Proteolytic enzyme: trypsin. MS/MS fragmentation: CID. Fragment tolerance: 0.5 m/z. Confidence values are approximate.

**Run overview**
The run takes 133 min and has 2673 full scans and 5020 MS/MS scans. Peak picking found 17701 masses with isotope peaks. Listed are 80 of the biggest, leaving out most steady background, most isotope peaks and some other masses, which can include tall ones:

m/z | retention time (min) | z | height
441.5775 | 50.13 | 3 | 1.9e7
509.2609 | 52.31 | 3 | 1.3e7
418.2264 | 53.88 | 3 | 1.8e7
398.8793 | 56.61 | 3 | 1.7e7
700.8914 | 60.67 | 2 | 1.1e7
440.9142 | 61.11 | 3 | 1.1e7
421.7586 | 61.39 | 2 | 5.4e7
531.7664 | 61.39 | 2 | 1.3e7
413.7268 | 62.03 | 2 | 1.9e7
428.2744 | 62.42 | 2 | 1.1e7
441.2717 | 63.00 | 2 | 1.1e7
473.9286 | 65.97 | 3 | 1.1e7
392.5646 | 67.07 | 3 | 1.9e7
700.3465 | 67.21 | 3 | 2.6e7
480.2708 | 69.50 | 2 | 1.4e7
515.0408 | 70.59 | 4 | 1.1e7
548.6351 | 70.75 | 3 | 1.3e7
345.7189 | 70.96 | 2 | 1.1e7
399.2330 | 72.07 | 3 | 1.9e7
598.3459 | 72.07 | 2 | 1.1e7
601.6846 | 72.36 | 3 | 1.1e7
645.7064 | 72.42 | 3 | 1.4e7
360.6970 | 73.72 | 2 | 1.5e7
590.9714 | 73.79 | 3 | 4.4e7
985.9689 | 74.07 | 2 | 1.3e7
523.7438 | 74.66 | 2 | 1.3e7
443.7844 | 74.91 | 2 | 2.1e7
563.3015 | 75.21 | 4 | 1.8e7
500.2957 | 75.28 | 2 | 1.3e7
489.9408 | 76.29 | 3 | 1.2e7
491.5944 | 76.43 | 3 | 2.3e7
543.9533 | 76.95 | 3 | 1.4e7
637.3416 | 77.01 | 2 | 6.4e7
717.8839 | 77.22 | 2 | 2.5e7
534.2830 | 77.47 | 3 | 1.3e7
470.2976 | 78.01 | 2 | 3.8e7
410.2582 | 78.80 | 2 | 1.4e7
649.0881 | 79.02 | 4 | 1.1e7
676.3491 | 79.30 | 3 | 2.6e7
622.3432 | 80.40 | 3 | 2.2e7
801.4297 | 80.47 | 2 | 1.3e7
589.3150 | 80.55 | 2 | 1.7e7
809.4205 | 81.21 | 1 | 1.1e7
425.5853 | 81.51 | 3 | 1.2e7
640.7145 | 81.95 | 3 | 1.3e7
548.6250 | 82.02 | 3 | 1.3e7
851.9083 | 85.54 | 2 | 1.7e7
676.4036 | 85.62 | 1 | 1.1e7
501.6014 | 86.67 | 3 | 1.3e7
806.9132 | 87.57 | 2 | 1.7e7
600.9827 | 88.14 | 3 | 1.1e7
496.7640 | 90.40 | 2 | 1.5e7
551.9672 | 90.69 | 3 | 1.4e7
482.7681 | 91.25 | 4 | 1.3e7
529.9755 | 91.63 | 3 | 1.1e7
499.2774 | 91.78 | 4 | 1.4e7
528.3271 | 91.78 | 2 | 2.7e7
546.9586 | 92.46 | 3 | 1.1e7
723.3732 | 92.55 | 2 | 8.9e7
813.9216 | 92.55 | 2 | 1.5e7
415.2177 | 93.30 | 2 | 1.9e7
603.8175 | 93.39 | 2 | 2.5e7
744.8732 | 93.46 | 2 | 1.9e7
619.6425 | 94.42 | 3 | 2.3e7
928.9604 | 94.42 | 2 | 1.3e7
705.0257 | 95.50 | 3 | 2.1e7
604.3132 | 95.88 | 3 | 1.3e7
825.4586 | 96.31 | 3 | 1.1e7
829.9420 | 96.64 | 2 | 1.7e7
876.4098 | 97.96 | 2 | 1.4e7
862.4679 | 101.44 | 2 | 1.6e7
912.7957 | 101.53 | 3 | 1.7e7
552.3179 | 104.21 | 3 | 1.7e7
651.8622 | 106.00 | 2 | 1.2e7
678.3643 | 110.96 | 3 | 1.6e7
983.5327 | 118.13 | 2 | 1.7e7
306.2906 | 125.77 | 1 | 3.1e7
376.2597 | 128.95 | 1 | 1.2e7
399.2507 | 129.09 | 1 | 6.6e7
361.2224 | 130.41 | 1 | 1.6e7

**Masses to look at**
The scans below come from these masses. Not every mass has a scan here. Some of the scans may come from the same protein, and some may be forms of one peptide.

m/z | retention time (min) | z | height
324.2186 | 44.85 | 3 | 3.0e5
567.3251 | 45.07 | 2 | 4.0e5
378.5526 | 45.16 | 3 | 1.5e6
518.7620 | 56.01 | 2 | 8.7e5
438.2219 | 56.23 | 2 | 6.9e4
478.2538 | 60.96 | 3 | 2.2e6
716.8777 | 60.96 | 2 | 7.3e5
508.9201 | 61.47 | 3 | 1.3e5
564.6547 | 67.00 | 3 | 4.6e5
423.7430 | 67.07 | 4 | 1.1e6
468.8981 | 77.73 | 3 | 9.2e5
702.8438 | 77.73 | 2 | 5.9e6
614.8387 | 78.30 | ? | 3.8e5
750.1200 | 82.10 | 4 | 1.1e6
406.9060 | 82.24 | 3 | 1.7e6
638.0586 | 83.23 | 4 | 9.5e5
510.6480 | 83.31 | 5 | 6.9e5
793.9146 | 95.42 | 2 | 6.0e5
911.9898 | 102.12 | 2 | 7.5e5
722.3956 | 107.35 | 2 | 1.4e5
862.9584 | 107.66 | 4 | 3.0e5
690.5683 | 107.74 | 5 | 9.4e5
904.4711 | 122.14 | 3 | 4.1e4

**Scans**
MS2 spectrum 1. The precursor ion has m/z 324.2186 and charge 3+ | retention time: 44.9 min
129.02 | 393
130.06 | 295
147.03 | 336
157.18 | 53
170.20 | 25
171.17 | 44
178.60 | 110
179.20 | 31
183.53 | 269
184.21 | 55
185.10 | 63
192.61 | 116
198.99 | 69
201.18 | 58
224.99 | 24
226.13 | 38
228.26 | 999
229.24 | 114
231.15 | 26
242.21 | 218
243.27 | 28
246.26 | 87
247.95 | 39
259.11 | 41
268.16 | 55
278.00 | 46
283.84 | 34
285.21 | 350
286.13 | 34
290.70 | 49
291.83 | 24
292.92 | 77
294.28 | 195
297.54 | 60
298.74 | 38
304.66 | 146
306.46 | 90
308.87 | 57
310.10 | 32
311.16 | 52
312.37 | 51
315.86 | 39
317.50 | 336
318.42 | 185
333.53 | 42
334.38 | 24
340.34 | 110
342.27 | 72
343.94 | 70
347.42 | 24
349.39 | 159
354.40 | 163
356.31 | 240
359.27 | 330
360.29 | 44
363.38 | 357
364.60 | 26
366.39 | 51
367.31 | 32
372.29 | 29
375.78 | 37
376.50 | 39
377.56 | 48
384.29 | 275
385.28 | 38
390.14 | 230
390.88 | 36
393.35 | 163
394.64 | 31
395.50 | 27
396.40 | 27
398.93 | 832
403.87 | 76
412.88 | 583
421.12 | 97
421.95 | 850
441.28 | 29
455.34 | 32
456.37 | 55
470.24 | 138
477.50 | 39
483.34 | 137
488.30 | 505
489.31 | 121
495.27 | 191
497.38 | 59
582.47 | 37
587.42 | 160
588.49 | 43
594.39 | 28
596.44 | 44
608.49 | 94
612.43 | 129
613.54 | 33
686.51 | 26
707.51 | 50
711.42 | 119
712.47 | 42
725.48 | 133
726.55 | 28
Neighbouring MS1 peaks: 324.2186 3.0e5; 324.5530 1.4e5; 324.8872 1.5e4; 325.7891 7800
Fragment assignments: 147.03 is y(1) +K, 246.26 is y(2) +V, 359.27 is y(3) +L, 488.30 is y(4) +E, 587.42 is y(5) +V, 294.28 is y(5)++, 686.51 is y(6) +V, 285.21 is b(2) +RK, 384.29 is b(3) +V, 192.61 is b(3)++, 483.34 is b(4) +V, 242.21 is b(4)++, 612.43 is b(5) +E, 725.48 is b(6) +L, 363.38 is b(6)++, 412.88 is b(7)++ +V, 228.26 is y(2)-H2O, 354.40 is b(6)-H2O++, 356.31 is a(3), 129.02 is a(1) or y(1)-H2O, 360.29 is y(3) isotope, 385.28 is b(3) isotope, 489.31 is y(4) isotope, 588.49 is y(5) isotope, 613.54 is b(5) isotope, 726.55 is b(6) isotope
Putative peptide: RKVVELVK (confidence 99%)

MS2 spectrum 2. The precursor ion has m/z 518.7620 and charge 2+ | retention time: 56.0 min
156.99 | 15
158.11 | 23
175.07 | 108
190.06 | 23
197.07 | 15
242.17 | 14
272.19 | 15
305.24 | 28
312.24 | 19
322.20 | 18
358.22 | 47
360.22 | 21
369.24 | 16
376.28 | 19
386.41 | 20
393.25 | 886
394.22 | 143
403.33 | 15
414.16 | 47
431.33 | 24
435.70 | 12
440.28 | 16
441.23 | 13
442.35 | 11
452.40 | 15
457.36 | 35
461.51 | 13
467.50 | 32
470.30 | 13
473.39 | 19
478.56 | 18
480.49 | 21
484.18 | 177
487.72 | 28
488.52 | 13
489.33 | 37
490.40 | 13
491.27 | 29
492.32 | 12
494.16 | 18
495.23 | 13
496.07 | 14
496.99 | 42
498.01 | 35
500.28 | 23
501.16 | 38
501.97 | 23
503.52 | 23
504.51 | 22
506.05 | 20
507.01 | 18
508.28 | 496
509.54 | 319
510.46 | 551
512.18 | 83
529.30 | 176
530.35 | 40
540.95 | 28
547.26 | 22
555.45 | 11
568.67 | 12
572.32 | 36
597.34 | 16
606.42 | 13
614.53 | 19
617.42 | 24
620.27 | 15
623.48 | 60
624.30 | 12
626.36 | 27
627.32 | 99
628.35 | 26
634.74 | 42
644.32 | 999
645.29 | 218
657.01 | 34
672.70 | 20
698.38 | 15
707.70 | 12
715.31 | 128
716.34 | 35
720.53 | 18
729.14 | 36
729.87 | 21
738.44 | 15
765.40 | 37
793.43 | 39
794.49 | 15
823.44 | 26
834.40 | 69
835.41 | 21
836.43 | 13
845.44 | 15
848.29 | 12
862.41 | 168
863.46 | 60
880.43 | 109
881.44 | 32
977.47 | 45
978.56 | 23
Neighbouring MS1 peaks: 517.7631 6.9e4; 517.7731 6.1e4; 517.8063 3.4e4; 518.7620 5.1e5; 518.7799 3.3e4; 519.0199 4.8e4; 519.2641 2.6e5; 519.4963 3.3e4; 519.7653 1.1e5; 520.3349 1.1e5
Fragment assignments: 175.07 is y(1) +R, 393.25 is y(3) +AF, 508.28 is y(4) +D, 823.44 is y(7) +SLD, 880.43 is y(8) +G, 529.30 is b(5), 644.32 is b(6) +D, 715.31 is b(7) +A, 862.41 is b(8) +F, 158.11 is y(1)-NH3, 305.24 is y(2)-NH3, 491.27 is y(4)-NH3, 512.18 is b(5)-NH3, 626.36 is b(6)-H2O, 627.32 is b(6)-NH3, 834.40 is a(8), 509.54 is prec-H2O++, 394.22 is y(3) isotope, 492.32 is y(4)-NH3 isotope, 530.35 is b(5) isotope, 628.35 is b(6)-NH3 isotope, 645.29 is b(6) isotope, 716.34 is b(7) isotope, 881.44 is y(8) isotope
Putative peptide: RGSLDDAFR (confidence 99%)

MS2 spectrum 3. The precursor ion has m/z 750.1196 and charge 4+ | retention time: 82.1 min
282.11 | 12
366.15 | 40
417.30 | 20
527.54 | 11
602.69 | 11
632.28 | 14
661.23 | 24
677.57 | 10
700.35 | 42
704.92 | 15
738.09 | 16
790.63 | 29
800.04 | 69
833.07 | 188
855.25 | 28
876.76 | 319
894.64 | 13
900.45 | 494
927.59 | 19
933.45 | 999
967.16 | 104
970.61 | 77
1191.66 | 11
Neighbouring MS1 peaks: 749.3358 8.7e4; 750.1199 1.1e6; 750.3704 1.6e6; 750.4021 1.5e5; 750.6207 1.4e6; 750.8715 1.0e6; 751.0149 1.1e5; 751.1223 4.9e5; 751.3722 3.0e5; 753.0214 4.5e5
Fragment assignments: 790.63 is y(14)++, 661.23 is y(18)+++, 800.04 is y(22)+++, 833.07 is y(23)+++ +V, 876.76 is y(24)+++ +M, 900.45 is y(25)+++ +A, 933.45 is y(26)+++ +V, 967.16 is y(27)+++ +T
Putative peptide: VTVAMVDAVMSGKEPEVNDTKTYDNGVK (confidence 99%)

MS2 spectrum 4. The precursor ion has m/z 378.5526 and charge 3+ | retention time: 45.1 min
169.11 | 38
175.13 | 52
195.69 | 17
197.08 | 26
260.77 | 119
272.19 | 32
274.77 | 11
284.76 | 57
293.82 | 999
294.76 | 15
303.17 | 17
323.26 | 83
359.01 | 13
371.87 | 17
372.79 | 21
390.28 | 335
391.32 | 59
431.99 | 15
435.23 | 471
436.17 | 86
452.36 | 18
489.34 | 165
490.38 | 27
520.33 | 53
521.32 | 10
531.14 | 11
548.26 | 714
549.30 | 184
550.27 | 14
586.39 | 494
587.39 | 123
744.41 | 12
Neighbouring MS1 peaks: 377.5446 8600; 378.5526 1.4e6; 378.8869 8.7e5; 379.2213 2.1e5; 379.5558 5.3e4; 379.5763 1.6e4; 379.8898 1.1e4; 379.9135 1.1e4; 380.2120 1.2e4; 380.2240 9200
Fragment assignments: 175.13 is y(1) +R, 390.28 is y(3) +SK, 586.39 is y(5) +PV, 293.82 is y(5)++, 272.19 is b(2) +RD, 435.23 is b(3) +Y, 548.26 is b(4) +I, 323.26 is b(5)++ +P, 744.41 is b(6) +V, 284.76 is y(5)-H2O++, 520.33 is a(4), 489.34 is y(4) or y(8)++, 391.32 is y(3) isotope, 436.17 is b(3) isotope, 549.30 is b(4) isotope, 587.39 is y(5) isotope
Putative peptide: RDYIPVSKR (confidence 99%)

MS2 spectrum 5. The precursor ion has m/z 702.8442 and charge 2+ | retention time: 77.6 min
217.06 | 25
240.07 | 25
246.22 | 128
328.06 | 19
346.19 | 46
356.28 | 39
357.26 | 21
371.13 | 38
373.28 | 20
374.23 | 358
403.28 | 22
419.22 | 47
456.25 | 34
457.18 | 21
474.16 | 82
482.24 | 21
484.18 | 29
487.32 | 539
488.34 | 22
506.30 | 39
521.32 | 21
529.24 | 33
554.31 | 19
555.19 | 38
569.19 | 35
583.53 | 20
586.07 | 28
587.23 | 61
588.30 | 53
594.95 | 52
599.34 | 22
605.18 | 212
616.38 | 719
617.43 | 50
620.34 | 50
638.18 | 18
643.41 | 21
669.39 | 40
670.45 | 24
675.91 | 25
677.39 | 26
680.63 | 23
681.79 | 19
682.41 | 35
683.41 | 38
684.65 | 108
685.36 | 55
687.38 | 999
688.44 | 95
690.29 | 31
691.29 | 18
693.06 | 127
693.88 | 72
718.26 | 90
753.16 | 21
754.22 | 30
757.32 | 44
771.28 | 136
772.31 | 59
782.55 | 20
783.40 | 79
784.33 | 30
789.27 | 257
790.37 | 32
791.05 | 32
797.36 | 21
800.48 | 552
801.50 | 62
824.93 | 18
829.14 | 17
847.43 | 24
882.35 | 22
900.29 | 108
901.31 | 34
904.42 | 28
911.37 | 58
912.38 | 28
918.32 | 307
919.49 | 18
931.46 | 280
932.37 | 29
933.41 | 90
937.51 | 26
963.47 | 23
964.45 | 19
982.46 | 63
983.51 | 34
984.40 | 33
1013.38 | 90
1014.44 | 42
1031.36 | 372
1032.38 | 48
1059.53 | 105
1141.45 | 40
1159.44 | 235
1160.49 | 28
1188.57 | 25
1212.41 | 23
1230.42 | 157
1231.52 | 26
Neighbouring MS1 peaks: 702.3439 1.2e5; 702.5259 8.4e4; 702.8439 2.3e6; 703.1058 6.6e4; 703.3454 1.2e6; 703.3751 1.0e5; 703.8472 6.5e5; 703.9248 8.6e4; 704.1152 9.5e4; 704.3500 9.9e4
Fragment assignments: 246.22 is y(2) +AR, 374.23 is y(3) +Q, 487.32 is y(4) +L, 616.38 is y(5) +E, 687.38 is y(6) +A, 800.48 is y(7) +L, 931.46 is y(8) +M, 1059.53 is y(9) +Q, 1188.57 is y(10) +E, 217.06 is b(2) +TD, 346.19 is b(3) +E, 474.16 is b(4) +Q, 605.18 is b(5) +M, 718.26 is b(6) +L, 789.27 is b(7) +A, 918.32 is b(8) +E, 1031.36 is b(9) +L, 1159.44 is b(10) +Q, 1230.42 is b(11) +A, 599.34 is y(5)-NH3, 669.39 is y(6)-H2O, 783.40 is y(7)-NH3, 328.06 is b(3)-H2O, 587.23 is b(5)-H2O, 771.28 is b(7)-H2O, 900.29 is b(8)-H2O, 1013.38 is b(9)-H2O, 1141.45 is b(10)-H2O, 690.29 is a(6), 488.34 is y(4) isotope, 617.43 is y(5) isotope, 688.44 is y(6) isotope, 784.33 is y(7)-NH3 isotope, 790.37 is b(7) isotope, 801.50 is y(7) isotope, 919.49 is b(8) isotope, 932.37 is y(8) isotope, 1032.38 is b(9) isotope, 1160.49 is b(10) isotope, 1231.52 is b(11) isotope
Putative peptide: TDEQMLAELQAR (confidence 99%)

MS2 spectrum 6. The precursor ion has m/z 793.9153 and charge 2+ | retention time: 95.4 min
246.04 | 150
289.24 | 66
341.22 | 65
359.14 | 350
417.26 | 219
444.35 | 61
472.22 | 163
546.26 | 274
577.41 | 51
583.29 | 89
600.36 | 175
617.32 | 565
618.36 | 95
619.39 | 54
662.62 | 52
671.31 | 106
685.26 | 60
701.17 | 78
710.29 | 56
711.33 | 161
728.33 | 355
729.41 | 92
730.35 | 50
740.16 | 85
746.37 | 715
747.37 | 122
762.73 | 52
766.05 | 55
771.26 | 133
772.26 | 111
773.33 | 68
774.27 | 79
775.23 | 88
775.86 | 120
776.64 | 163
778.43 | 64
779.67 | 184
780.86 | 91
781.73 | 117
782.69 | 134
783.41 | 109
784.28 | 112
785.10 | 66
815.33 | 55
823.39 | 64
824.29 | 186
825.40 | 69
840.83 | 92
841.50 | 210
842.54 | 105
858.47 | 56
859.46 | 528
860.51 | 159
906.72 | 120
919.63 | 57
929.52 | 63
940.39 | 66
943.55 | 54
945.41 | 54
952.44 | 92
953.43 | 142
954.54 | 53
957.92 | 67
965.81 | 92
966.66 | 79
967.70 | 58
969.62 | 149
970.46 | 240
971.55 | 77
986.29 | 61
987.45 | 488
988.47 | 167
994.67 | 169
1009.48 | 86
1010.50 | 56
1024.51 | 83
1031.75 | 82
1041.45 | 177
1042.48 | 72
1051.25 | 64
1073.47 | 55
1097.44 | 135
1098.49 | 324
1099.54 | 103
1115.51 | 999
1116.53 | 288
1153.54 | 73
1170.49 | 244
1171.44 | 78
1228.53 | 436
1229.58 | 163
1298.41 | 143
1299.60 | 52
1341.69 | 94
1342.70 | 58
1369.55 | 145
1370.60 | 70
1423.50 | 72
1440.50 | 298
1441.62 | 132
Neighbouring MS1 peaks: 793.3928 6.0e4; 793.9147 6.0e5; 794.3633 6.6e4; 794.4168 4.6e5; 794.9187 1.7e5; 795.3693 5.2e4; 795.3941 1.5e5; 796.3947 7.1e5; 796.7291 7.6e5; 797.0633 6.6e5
Fragment assignments: 289.24 is y(3) +AAK, 417.26 is y(4) +Q, 546.26 is y(5) +E, 617.32 is y(6) +A, 746.37 is y(7) +E, 859.46 is y(8) +L, 987.45 is y(9) +Q, 1115.51 is y(10) +Q, 1228.53 is y(11) +I, 1341.69 is y(12) +I, 671.31 is y(12)++, 246.04 is b(2) +MN, 359.14 is b(3) +I, 472.22 is b(4) +I, 600.36 is b(5) +Q, 728.33 is b(6) +Q, 841.50 is b(7) +L, 970.46 is b(8) +E, 1041.45 is b(9) +A, 1170.49 is b(10) +E, 1369.55 is b(12) +QA, 1098.49 is y(10)-NH3, 341.22 is b(3)-H2O, 583.29 is b(5)-NH3, 710.29 is b(6)-H2O, 711.33 is b(6)-NH3, 823.39 is b(7)-H2O, 952.44 is b(8)-H2O, 953.43 is b(8)-NH3, 1024.51 is b(9)-NH3, 1153.54 is b(10)-NH3, 444.35 is a(4), 618.36 is y(6) isotope, 729.41 is b(6) isotope, 747.37 is y(7) isotope, 842.54 is b(7) isotope, 860.51 is y(8) isotope, 954.54 is b(8)-NH3 isotope, 971.55 is b(8) isotope, 988.47 is y(9) isotope, 1042.48 is b(9) isotope, 1099.54 is y(10)-NH3 isotope, 1116.53 is y(10) isotope, 1171.44 is b(10) isotope, 1229.58 is y(11) isotope, 1342.70 is y(12) isotope, 1370.60 is b(12) isotope
Putative peptide: MNIIQQLEAEQAAK (confidence 99%)

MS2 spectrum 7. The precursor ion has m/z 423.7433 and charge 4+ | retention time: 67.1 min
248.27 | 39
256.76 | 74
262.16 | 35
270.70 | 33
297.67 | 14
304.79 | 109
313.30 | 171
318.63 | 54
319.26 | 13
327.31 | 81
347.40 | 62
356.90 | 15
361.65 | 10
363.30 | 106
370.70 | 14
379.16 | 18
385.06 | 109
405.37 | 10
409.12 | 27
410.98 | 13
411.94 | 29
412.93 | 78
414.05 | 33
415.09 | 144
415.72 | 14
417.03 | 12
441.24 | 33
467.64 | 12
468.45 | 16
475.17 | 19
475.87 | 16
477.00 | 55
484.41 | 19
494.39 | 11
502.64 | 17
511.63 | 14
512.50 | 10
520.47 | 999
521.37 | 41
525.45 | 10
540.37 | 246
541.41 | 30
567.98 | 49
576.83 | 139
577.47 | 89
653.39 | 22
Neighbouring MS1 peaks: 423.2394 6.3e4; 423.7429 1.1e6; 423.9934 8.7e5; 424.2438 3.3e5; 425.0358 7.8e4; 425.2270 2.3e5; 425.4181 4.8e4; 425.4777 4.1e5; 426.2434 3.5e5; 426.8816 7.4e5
Fragment assignments: 409.12 is y(3) +PHR, 363.30 is y(6)++ +MGK, 412.93 is y(7)++ +V, 477.00 is y(8)++ +Q, 520.47 is y(9)++ +S, 576.83 is y(10)++ +L, 385.06 is y(10)+++, 441.24 is b(4), 540.37 is b(5) +V, 270.70 is b(5)++, 653.39 is b(6) +L, 327.31 is b(3) or b(6)++, 541.41 is b(5) isotope
Putative peptide: GRLNVLSQVMGKPHR (confidence 99%)

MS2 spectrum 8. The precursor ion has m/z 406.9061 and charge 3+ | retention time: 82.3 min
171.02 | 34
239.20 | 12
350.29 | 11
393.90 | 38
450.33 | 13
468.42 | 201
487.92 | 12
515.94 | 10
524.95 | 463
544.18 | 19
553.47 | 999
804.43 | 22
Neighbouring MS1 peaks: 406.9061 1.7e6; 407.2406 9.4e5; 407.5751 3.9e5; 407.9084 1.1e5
Fragment assignments: 450.33 is y(3) +FRK, 804.43 is y(7), 468.42 is y(8)++ +M, 524.95 is y(9)++ +I, 553.47 is y(10)++ +G, 171.02 is b(2) +IG, 393.90 is y(7)-H2O++
Putative peptide: IGIMPGSIFRK (confidence 99%)

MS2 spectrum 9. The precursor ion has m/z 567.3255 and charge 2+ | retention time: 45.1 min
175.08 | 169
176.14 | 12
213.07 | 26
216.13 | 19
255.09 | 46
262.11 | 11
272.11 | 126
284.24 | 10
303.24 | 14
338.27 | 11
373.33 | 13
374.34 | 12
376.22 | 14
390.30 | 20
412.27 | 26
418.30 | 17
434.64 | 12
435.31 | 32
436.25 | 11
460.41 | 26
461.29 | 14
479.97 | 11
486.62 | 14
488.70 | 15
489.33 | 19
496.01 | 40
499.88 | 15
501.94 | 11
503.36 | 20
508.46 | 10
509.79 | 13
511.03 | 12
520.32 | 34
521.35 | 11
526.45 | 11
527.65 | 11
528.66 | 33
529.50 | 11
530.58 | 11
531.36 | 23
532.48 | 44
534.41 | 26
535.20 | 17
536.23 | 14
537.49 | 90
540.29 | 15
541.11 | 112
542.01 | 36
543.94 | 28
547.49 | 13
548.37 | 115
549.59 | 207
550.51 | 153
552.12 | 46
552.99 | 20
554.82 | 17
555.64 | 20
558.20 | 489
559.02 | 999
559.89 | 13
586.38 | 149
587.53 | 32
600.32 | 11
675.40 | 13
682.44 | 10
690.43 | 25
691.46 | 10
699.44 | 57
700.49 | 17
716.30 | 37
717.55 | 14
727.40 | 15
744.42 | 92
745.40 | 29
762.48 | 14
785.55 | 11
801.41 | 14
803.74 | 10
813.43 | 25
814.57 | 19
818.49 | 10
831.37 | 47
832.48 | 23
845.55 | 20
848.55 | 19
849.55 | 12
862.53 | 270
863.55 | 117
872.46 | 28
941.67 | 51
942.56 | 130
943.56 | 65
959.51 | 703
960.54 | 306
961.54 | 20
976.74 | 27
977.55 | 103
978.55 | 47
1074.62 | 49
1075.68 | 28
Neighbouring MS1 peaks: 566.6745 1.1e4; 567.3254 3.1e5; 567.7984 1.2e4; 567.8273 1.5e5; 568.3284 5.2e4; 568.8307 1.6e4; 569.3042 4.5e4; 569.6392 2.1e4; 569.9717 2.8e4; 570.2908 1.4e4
Same neutral mass as scan 4, in a different charge state and at about the same time. Shared peaks include scan 4's b(2), b(3), b(4), b(6), y(1), y(3) and y(5).
Fragment assignments: 175.08 is y(1) +R, 390.30 is y(3) +SK, 586.38 is y(5) +PV, 699.44 is y(6) +I, 862.53 is y(7) +Y, 977.55 is y(8) +D, 272.11 is b(2) +RD, 435.31 is b(3) +Y, 548.37 is b(4) +I, 744.42 is b(6) +PV, 831.37 is b(7) +S, 959.51 is b(8) +K, 845.55 is y(7)-NH3, 255.09 is b(2)-NH3, 531.36 is b(4)-NH3, 813.43 is b(7)-H2O, 942.56 is b(8)-NH3, 520.32 is a(4), 558.20 is prec-H2O++, 436.25 is b(3) isotope, 587.53 is y(5) isotope, 700.49 is y(6) isotope, 745.40 is b(6) isotope, 832.48 is b(7) isotope, 863.55 is y(7) isotope, 943.56 is b(8)-NH3 isotope, 960.54 is b(8) isotope, 978.55 is y(8) isotope
Putative peptide: RDYIPVSKR (confidence 99%)

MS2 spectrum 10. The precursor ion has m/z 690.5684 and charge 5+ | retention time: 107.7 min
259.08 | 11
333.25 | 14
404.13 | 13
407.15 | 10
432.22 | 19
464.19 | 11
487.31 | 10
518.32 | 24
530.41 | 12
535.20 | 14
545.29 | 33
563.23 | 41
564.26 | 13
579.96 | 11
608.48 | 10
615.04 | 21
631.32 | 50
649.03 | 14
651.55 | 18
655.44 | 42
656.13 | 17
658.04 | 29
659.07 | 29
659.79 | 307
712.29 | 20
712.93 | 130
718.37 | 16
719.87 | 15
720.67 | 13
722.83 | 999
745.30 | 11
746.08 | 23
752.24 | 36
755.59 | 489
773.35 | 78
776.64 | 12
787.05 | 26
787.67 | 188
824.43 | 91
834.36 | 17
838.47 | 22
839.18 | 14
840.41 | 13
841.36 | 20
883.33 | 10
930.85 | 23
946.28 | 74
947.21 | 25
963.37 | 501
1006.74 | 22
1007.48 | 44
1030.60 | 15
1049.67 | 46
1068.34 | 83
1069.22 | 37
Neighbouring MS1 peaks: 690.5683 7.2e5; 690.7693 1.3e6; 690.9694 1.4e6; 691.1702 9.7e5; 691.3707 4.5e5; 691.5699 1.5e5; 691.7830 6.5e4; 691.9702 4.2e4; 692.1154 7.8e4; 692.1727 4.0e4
Fragment assignments: 563.23 is b(6), 787.05 is b(15)++, 545.29 is b(6)-H2O, 564.26 is b(6) isotope
Putative peptide: VGFGAMPGDVFHIPFPVELHGVTADQSLAALKK (confidence 90%)

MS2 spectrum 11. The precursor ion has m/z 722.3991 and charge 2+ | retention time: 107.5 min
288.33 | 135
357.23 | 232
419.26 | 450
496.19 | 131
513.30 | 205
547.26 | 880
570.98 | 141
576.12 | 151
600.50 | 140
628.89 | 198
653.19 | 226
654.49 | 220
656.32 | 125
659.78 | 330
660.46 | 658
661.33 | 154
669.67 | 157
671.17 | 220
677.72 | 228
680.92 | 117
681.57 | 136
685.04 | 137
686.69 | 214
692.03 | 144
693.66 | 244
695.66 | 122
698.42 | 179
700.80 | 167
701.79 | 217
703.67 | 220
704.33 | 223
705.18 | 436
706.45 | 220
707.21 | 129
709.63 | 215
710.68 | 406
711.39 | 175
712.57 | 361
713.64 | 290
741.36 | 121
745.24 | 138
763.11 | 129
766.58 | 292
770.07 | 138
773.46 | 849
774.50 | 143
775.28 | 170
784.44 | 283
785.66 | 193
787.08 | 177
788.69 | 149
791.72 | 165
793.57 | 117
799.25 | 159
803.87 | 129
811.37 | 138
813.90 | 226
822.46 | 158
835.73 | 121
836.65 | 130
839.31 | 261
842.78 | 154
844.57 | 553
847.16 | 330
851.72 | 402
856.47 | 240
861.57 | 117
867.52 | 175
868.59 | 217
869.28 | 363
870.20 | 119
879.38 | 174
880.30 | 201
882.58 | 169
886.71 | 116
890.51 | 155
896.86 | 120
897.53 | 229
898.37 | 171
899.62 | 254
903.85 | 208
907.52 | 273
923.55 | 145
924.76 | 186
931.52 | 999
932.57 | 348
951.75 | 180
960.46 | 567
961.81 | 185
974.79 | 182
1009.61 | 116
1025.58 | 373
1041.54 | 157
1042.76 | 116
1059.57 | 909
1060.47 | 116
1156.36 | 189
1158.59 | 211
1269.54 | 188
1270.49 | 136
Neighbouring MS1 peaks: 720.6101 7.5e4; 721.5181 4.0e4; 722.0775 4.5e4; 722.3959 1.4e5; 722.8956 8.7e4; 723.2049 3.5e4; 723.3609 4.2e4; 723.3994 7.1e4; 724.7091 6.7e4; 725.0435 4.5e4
Fragment assignments: 288.33 is y(2) +LR, 419.26 is y(3) +M, 547.26 is y(4) +Q, 660.46 is y(5) +L, 773.46 is y(6) +L, 844.57 is y(7) +A, 931.52 is y(8) +S, 1059.57 is y(9) +Q, 1158.59 is y(10) +V, 513.30 is b(5), 784.44 is b(8) +SAL, 897.53 is b(9) +L, 1025.58 is b(10) +Q, 496.19 is b(5)-NH3, 357.23 is a(4), 661.33 is y(5) isotope, 774.50 is y(6) isotope, 932.57 is y(8) isotope, 1060.47 is y(9) isotope
Putative peptide: GPMVQSALLQMLR (confidence 90%)

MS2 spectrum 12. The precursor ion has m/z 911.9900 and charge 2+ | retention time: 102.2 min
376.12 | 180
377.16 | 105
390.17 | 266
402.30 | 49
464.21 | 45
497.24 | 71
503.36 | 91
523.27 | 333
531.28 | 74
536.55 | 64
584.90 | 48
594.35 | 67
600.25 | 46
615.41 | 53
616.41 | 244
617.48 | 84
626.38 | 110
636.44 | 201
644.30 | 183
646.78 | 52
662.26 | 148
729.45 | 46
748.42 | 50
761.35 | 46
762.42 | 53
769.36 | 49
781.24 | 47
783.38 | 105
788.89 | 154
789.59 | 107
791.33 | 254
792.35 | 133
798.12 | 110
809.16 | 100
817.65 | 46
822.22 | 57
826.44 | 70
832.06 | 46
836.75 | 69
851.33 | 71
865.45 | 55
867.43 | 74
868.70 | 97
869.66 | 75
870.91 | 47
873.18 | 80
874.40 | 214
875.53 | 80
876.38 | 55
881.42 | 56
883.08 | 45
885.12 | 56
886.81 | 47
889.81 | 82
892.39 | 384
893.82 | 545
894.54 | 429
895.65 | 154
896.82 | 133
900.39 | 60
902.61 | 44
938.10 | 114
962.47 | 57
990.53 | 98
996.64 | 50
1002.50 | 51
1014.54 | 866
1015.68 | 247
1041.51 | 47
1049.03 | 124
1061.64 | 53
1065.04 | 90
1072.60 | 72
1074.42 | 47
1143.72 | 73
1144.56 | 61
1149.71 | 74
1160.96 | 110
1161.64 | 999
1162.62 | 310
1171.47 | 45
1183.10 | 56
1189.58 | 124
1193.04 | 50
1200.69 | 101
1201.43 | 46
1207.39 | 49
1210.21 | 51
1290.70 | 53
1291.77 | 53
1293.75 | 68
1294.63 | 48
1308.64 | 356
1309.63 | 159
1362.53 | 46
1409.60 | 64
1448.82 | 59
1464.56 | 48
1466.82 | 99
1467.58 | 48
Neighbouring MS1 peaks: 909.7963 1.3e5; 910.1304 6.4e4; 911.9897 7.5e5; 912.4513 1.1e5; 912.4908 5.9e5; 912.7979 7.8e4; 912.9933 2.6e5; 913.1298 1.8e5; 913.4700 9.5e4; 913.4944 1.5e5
Fragment assignments: 402.30 is y(4), 503.36 is y(5) +T, 616.41 is y(6) +L, 1014.54 is y(10), 1161.64 is y(11) +F, 1308.64 is y(12) +F, 1466.82 is y(14) +GT, 769.36 is y(15)++ +A, 798.12 is y(16)++ +G, 662.26 is b(7), 996.64 is y(10)-H2O, 1290.70 is y(12)-H2O, 1448.82 is y(14)-H2O, 788.89 is y(16)-H2O++, 497.24 is b(6)-H2O, 644.30 is b(7)-H2O, 791.33 is b(8)-H2O, 892.39 is b(9)-H2O, 1189.58 is b(12)-H2O, 617.48 is y(6) isotope, 792.35 is b(8)-H2O isotope, 1015.68 is y(10) isotope, 1162.62 is y(11) isotope, 1309.63 is y(12) isotope
Putative peptide: IDGAGTFFTPTVLTGVAR (confidence 99%)

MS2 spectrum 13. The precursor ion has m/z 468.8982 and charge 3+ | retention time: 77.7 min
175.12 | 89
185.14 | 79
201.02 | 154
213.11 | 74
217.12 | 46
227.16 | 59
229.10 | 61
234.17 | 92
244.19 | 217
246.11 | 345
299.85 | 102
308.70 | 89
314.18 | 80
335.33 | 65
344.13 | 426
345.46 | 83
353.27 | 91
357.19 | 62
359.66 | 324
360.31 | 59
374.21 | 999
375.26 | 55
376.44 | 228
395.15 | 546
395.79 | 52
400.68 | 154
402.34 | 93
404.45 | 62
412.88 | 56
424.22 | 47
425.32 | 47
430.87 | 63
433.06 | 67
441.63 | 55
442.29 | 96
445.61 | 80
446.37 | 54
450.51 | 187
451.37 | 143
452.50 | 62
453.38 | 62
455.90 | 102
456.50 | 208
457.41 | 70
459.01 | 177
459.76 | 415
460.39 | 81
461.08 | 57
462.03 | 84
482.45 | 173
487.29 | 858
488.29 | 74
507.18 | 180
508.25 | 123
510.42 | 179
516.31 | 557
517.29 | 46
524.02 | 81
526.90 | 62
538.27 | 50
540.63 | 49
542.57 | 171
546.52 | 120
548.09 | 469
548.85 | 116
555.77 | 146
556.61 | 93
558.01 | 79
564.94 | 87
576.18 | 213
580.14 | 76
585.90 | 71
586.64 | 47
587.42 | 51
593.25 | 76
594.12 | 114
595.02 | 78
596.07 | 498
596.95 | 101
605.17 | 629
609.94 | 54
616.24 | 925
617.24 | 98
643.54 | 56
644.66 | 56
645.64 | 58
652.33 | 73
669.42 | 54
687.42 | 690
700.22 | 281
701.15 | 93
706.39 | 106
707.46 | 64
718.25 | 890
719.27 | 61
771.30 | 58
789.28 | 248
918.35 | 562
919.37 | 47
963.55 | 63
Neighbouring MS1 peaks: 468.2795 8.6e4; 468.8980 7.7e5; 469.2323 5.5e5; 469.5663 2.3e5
Same neutral mass as scan 5, at another charge and at about the same time. Recurring here: that scan's b(6), b(7), b(8), y(2), y(3), y(4), y(5) and y(6).
Fragment assignments: 175.12 is y(1) +R, 246.11 is y(2) +A, 374.21 is y(3) +Q, 487.29 is y(4) +L, 244.19 is y(4)++, 616.24 is y(5) +E, 308.70 is y(5)++, 687.42 is y(6) +A, 344.13 is y(6)++, 400.68 is y(7)++ +L, 652.33 is y(11)++, 217.12 is b(2) +TD, 605.17 is b(5) +EQM, 718.25 is b(6) +L, 359.66 is b(6)++, 789.28 is b(7) +A, 395.15 is b(7)++, 918.35 is b(8) +E, 459.76 is b(8)++, 516.31 is b(9)++ +L, 229.10 is y(2)-NH3, 357.19 is y(3)-NH3, 700.22 is b(6)-H2O, 771.30 is b(7)-H2O, 507.18 is b(9)-H2O++, 375.26 is y(3) isotope, 488.29 is y(4) isotope, 617.24 is y(5) isotope, 701.15 is b(6)-H2O isotope, 719.27 is b(6) isotope, 919.37 is b(8) isotope
Putative peptide: TDEQMLAELQAR (confidence 99%)

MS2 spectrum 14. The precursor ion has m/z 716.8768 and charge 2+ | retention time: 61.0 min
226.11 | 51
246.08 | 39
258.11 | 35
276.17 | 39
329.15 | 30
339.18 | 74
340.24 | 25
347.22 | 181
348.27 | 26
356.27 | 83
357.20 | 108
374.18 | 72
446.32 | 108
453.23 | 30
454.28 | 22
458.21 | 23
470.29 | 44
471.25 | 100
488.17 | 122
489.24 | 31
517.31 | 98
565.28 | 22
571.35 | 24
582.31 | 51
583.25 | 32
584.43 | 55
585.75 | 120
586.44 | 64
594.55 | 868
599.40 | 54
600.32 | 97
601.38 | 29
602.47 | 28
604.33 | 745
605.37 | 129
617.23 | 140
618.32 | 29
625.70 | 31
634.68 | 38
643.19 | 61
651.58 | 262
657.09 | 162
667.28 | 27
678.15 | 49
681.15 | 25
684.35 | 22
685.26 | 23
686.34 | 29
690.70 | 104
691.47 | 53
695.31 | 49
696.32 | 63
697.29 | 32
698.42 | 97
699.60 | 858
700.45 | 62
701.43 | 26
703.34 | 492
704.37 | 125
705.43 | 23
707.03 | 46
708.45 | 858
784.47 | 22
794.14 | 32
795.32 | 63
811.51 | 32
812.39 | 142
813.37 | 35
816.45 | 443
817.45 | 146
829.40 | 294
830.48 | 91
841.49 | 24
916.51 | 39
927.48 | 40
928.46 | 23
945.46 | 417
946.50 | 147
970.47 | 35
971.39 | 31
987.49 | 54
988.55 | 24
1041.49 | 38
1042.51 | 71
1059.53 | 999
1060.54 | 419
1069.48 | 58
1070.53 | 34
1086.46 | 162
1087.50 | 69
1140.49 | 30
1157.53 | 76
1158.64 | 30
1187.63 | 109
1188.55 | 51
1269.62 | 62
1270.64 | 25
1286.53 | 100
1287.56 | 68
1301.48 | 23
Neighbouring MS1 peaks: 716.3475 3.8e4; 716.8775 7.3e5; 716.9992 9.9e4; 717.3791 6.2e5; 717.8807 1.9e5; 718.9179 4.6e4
Fragment assignments: 276.17 is y(2) +EK, 347.22 is y(3) +A, 446.32 is y(4) +V, 517.31 is y(5) +A, 604.33 is y(6) +S, 703.34 is y(7) +V, 816.45 is y(8) +L, 945.46 is y(9) +E, 1059.53 is y(10) +N, 1187.63 is y(11) +K, 594.55 is y(11)++, 651.58 is y(12)++ +N, 246.08 is b(2) +MN, 374.18 is b(3) +K, 488.17 is b(4) +N, 617.23 is b(5) +E, 829.40 is b(7) +LV, 916.51 is b(8) +S, 987.49 is b(9) +A, 1086.46 is b(10) +V, 1157.53 is b(11) +A, 1286.53 is b(12) +E, 258.11 is y(2)-H2O, 329.15 is y(3)-H2O, 685.26 is y(7)-H2O, 686.34 is y(7)-NH3, 927.48 is y(9)-H2O, 1041.49 is y(10)-H2O, 1042.51 is y(10)-NH3, 356.27 is b(3)-H2O, 357.20 is b(3)-NH3, 471.25 is b(4)-NH3, 600.32 is b(5)-NH3, 812.39 is b(7)-NH3, 970.47 is b(9)-NH3, 1069.48 is b(10)-NH3, 1140.49 is b(11)-NH3, 1269.62 is b(12)-NH3, 489.24 is b(4) isotope, 601.38 is b(5)-NH3 isotope, 605.37 is y(6) isotope, 618.32 is b(5) isotope, 704.37 is y(7) isotope, 813.37 is b(7)-NH3 isotope, 817.45 is y(8) isotope, 830.48 is b(7) isotope, 946.50 is y(9) isotope, 988.55 is b(9) isotope, 1060.54 is y(10) isotope, 1070.53 is b(10)-NH3 isotope, 1087.50 is b(10) isotope, 1158.64 is b(11) isotope, 1188.55 is y(11) isotope, 1270.64 is b(12)-NH3 isotope, 1287.56 is b(12) isotope
Putative peptide: MNKNELVSAVAEK (confidence 99%)

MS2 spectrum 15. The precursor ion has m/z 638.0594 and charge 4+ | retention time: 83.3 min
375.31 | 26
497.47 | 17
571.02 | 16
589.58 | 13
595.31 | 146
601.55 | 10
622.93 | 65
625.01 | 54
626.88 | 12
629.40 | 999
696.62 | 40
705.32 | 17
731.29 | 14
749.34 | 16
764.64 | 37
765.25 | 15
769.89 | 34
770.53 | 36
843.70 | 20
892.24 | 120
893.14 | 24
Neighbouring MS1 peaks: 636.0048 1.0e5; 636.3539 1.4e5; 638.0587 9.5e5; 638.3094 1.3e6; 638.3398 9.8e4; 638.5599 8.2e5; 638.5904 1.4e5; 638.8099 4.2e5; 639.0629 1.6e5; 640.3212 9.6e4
Fragment assignments: 696.62 is y(10)++, 769.89 is y(11)++ +F, 892.24 is y(13)++ +PF, 595.31 is y(13)+++, 764.64 is y(18)+++
Putative peptide: EEGGRHTPFFTNYRPQFYFR (confidence 85%)

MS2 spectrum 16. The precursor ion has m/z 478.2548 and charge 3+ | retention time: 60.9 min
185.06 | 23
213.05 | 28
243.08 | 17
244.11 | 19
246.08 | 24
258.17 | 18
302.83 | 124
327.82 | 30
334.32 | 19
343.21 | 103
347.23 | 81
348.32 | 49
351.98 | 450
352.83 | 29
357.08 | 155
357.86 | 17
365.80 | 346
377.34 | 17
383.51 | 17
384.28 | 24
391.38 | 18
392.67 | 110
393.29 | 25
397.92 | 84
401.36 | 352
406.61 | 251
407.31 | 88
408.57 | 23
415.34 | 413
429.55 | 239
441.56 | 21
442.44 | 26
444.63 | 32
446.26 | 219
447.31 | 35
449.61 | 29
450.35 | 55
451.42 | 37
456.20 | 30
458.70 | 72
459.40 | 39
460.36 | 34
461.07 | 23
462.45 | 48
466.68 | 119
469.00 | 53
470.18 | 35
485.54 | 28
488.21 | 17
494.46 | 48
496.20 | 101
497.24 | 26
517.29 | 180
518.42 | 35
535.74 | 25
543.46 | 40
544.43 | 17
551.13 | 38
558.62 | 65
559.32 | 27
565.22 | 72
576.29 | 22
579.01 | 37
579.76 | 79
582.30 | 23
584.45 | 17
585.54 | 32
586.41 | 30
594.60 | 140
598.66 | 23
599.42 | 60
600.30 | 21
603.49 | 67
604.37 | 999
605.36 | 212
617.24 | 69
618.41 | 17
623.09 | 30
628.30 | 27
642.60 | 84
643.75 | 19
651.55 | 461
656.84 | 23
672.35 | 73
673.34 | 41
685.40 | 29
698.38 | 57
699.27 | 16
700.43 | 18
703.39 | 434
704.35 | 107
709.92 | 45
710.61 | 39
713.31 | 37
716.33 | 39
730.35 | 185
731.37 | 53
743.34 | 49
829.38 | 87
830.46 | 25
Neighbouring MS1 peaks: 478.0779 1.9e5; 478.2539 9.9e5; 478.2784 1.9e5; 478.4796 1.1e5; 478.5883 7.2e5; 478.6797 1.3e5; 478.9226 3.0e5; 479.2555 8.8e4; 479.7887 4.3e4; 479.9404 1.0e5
The same neutral mass as scan 14, at another charge and at about the same time. Shared peaks include scan 14's b(7), y(3), y(4), y(5), y(6), y(7), y(11)++ and y(12)++.
Fragment assignments: 347.23 is y(3) +AEK, 446.26 is y(4) +V, 517.29 is y(5) +A, 604.37 is y(6) +S, 302.83 is y(6)++, 703.39 is y(7) +V, 351.98 is y(7)++, 594.60 is y(11)++, 651.55 is y(12)++ +N, 246.08 is b(2) +MN, 617.24 is b(5) +KNE, 730.35 is b(6) +L, 365.80 is b(6)++, 829.38 is b(7) +V, 415.34 is b(7)++, 343.21 is y(7)-H2O++, 447.31 is y(4) isotope, 518.42 is y(5) isotope, 605.36 is y(6) isotope, 618.41 is b(5) isotope, 704.35 is y(7) isotope, 731.37 is b(6) isotope, 830.46 is b(7) isotope
Putative peptide: MNKNELVSAVAEK (confidence 99%)

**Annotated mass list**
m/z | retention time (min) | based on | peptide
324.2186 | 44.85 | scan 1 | RKVVELVK
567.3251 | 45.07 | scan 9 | RDYIPVSKR
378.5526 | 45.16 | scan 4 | RDYIPVSKR
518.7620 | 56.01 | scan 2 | RGSLDDAFR
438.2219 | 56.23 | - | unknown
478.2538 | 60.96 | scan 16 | MNKNELVSAVAEK
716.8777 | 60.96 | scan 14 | MNKNELVSAVAEK
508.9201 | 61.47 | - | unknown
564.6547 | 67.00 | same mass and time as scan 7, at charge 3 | GRLNVLSQVMGKPHR
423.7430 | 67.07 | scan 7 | GRLNVLSQVMGKPHR
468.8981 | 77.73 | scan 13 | TDEQMLAELQAR
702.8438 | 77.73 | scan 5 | TDEQMLAELQAR
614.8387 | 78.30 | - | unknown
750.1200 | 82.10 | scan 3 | VTVAMVDAVMSGKEPEVNDTKTYDNGVK
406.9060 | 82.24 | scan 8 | IGIMPGSIFRK
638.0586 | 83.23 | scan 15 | EEGGRHTPFFTNYRPQFYFR
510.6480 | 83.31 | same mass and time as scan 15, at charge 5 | EEGGRHTPFFTNYRPQFYFR
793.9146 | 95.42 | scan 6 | MNIIQQLEAEQAAK
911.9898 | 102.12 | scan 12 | IDGAGTFFTPTVLTGVAR
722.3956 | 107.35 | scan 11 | GPMVQSALLQMLR
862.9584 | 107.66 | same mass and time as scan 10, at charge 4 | VGFGAMPGDVFHIPFPVELHGVTADQSLAALKK
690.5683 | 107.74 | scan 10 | VGFGAMPGDVFHIPFPVELHGVTADQSLAALKK
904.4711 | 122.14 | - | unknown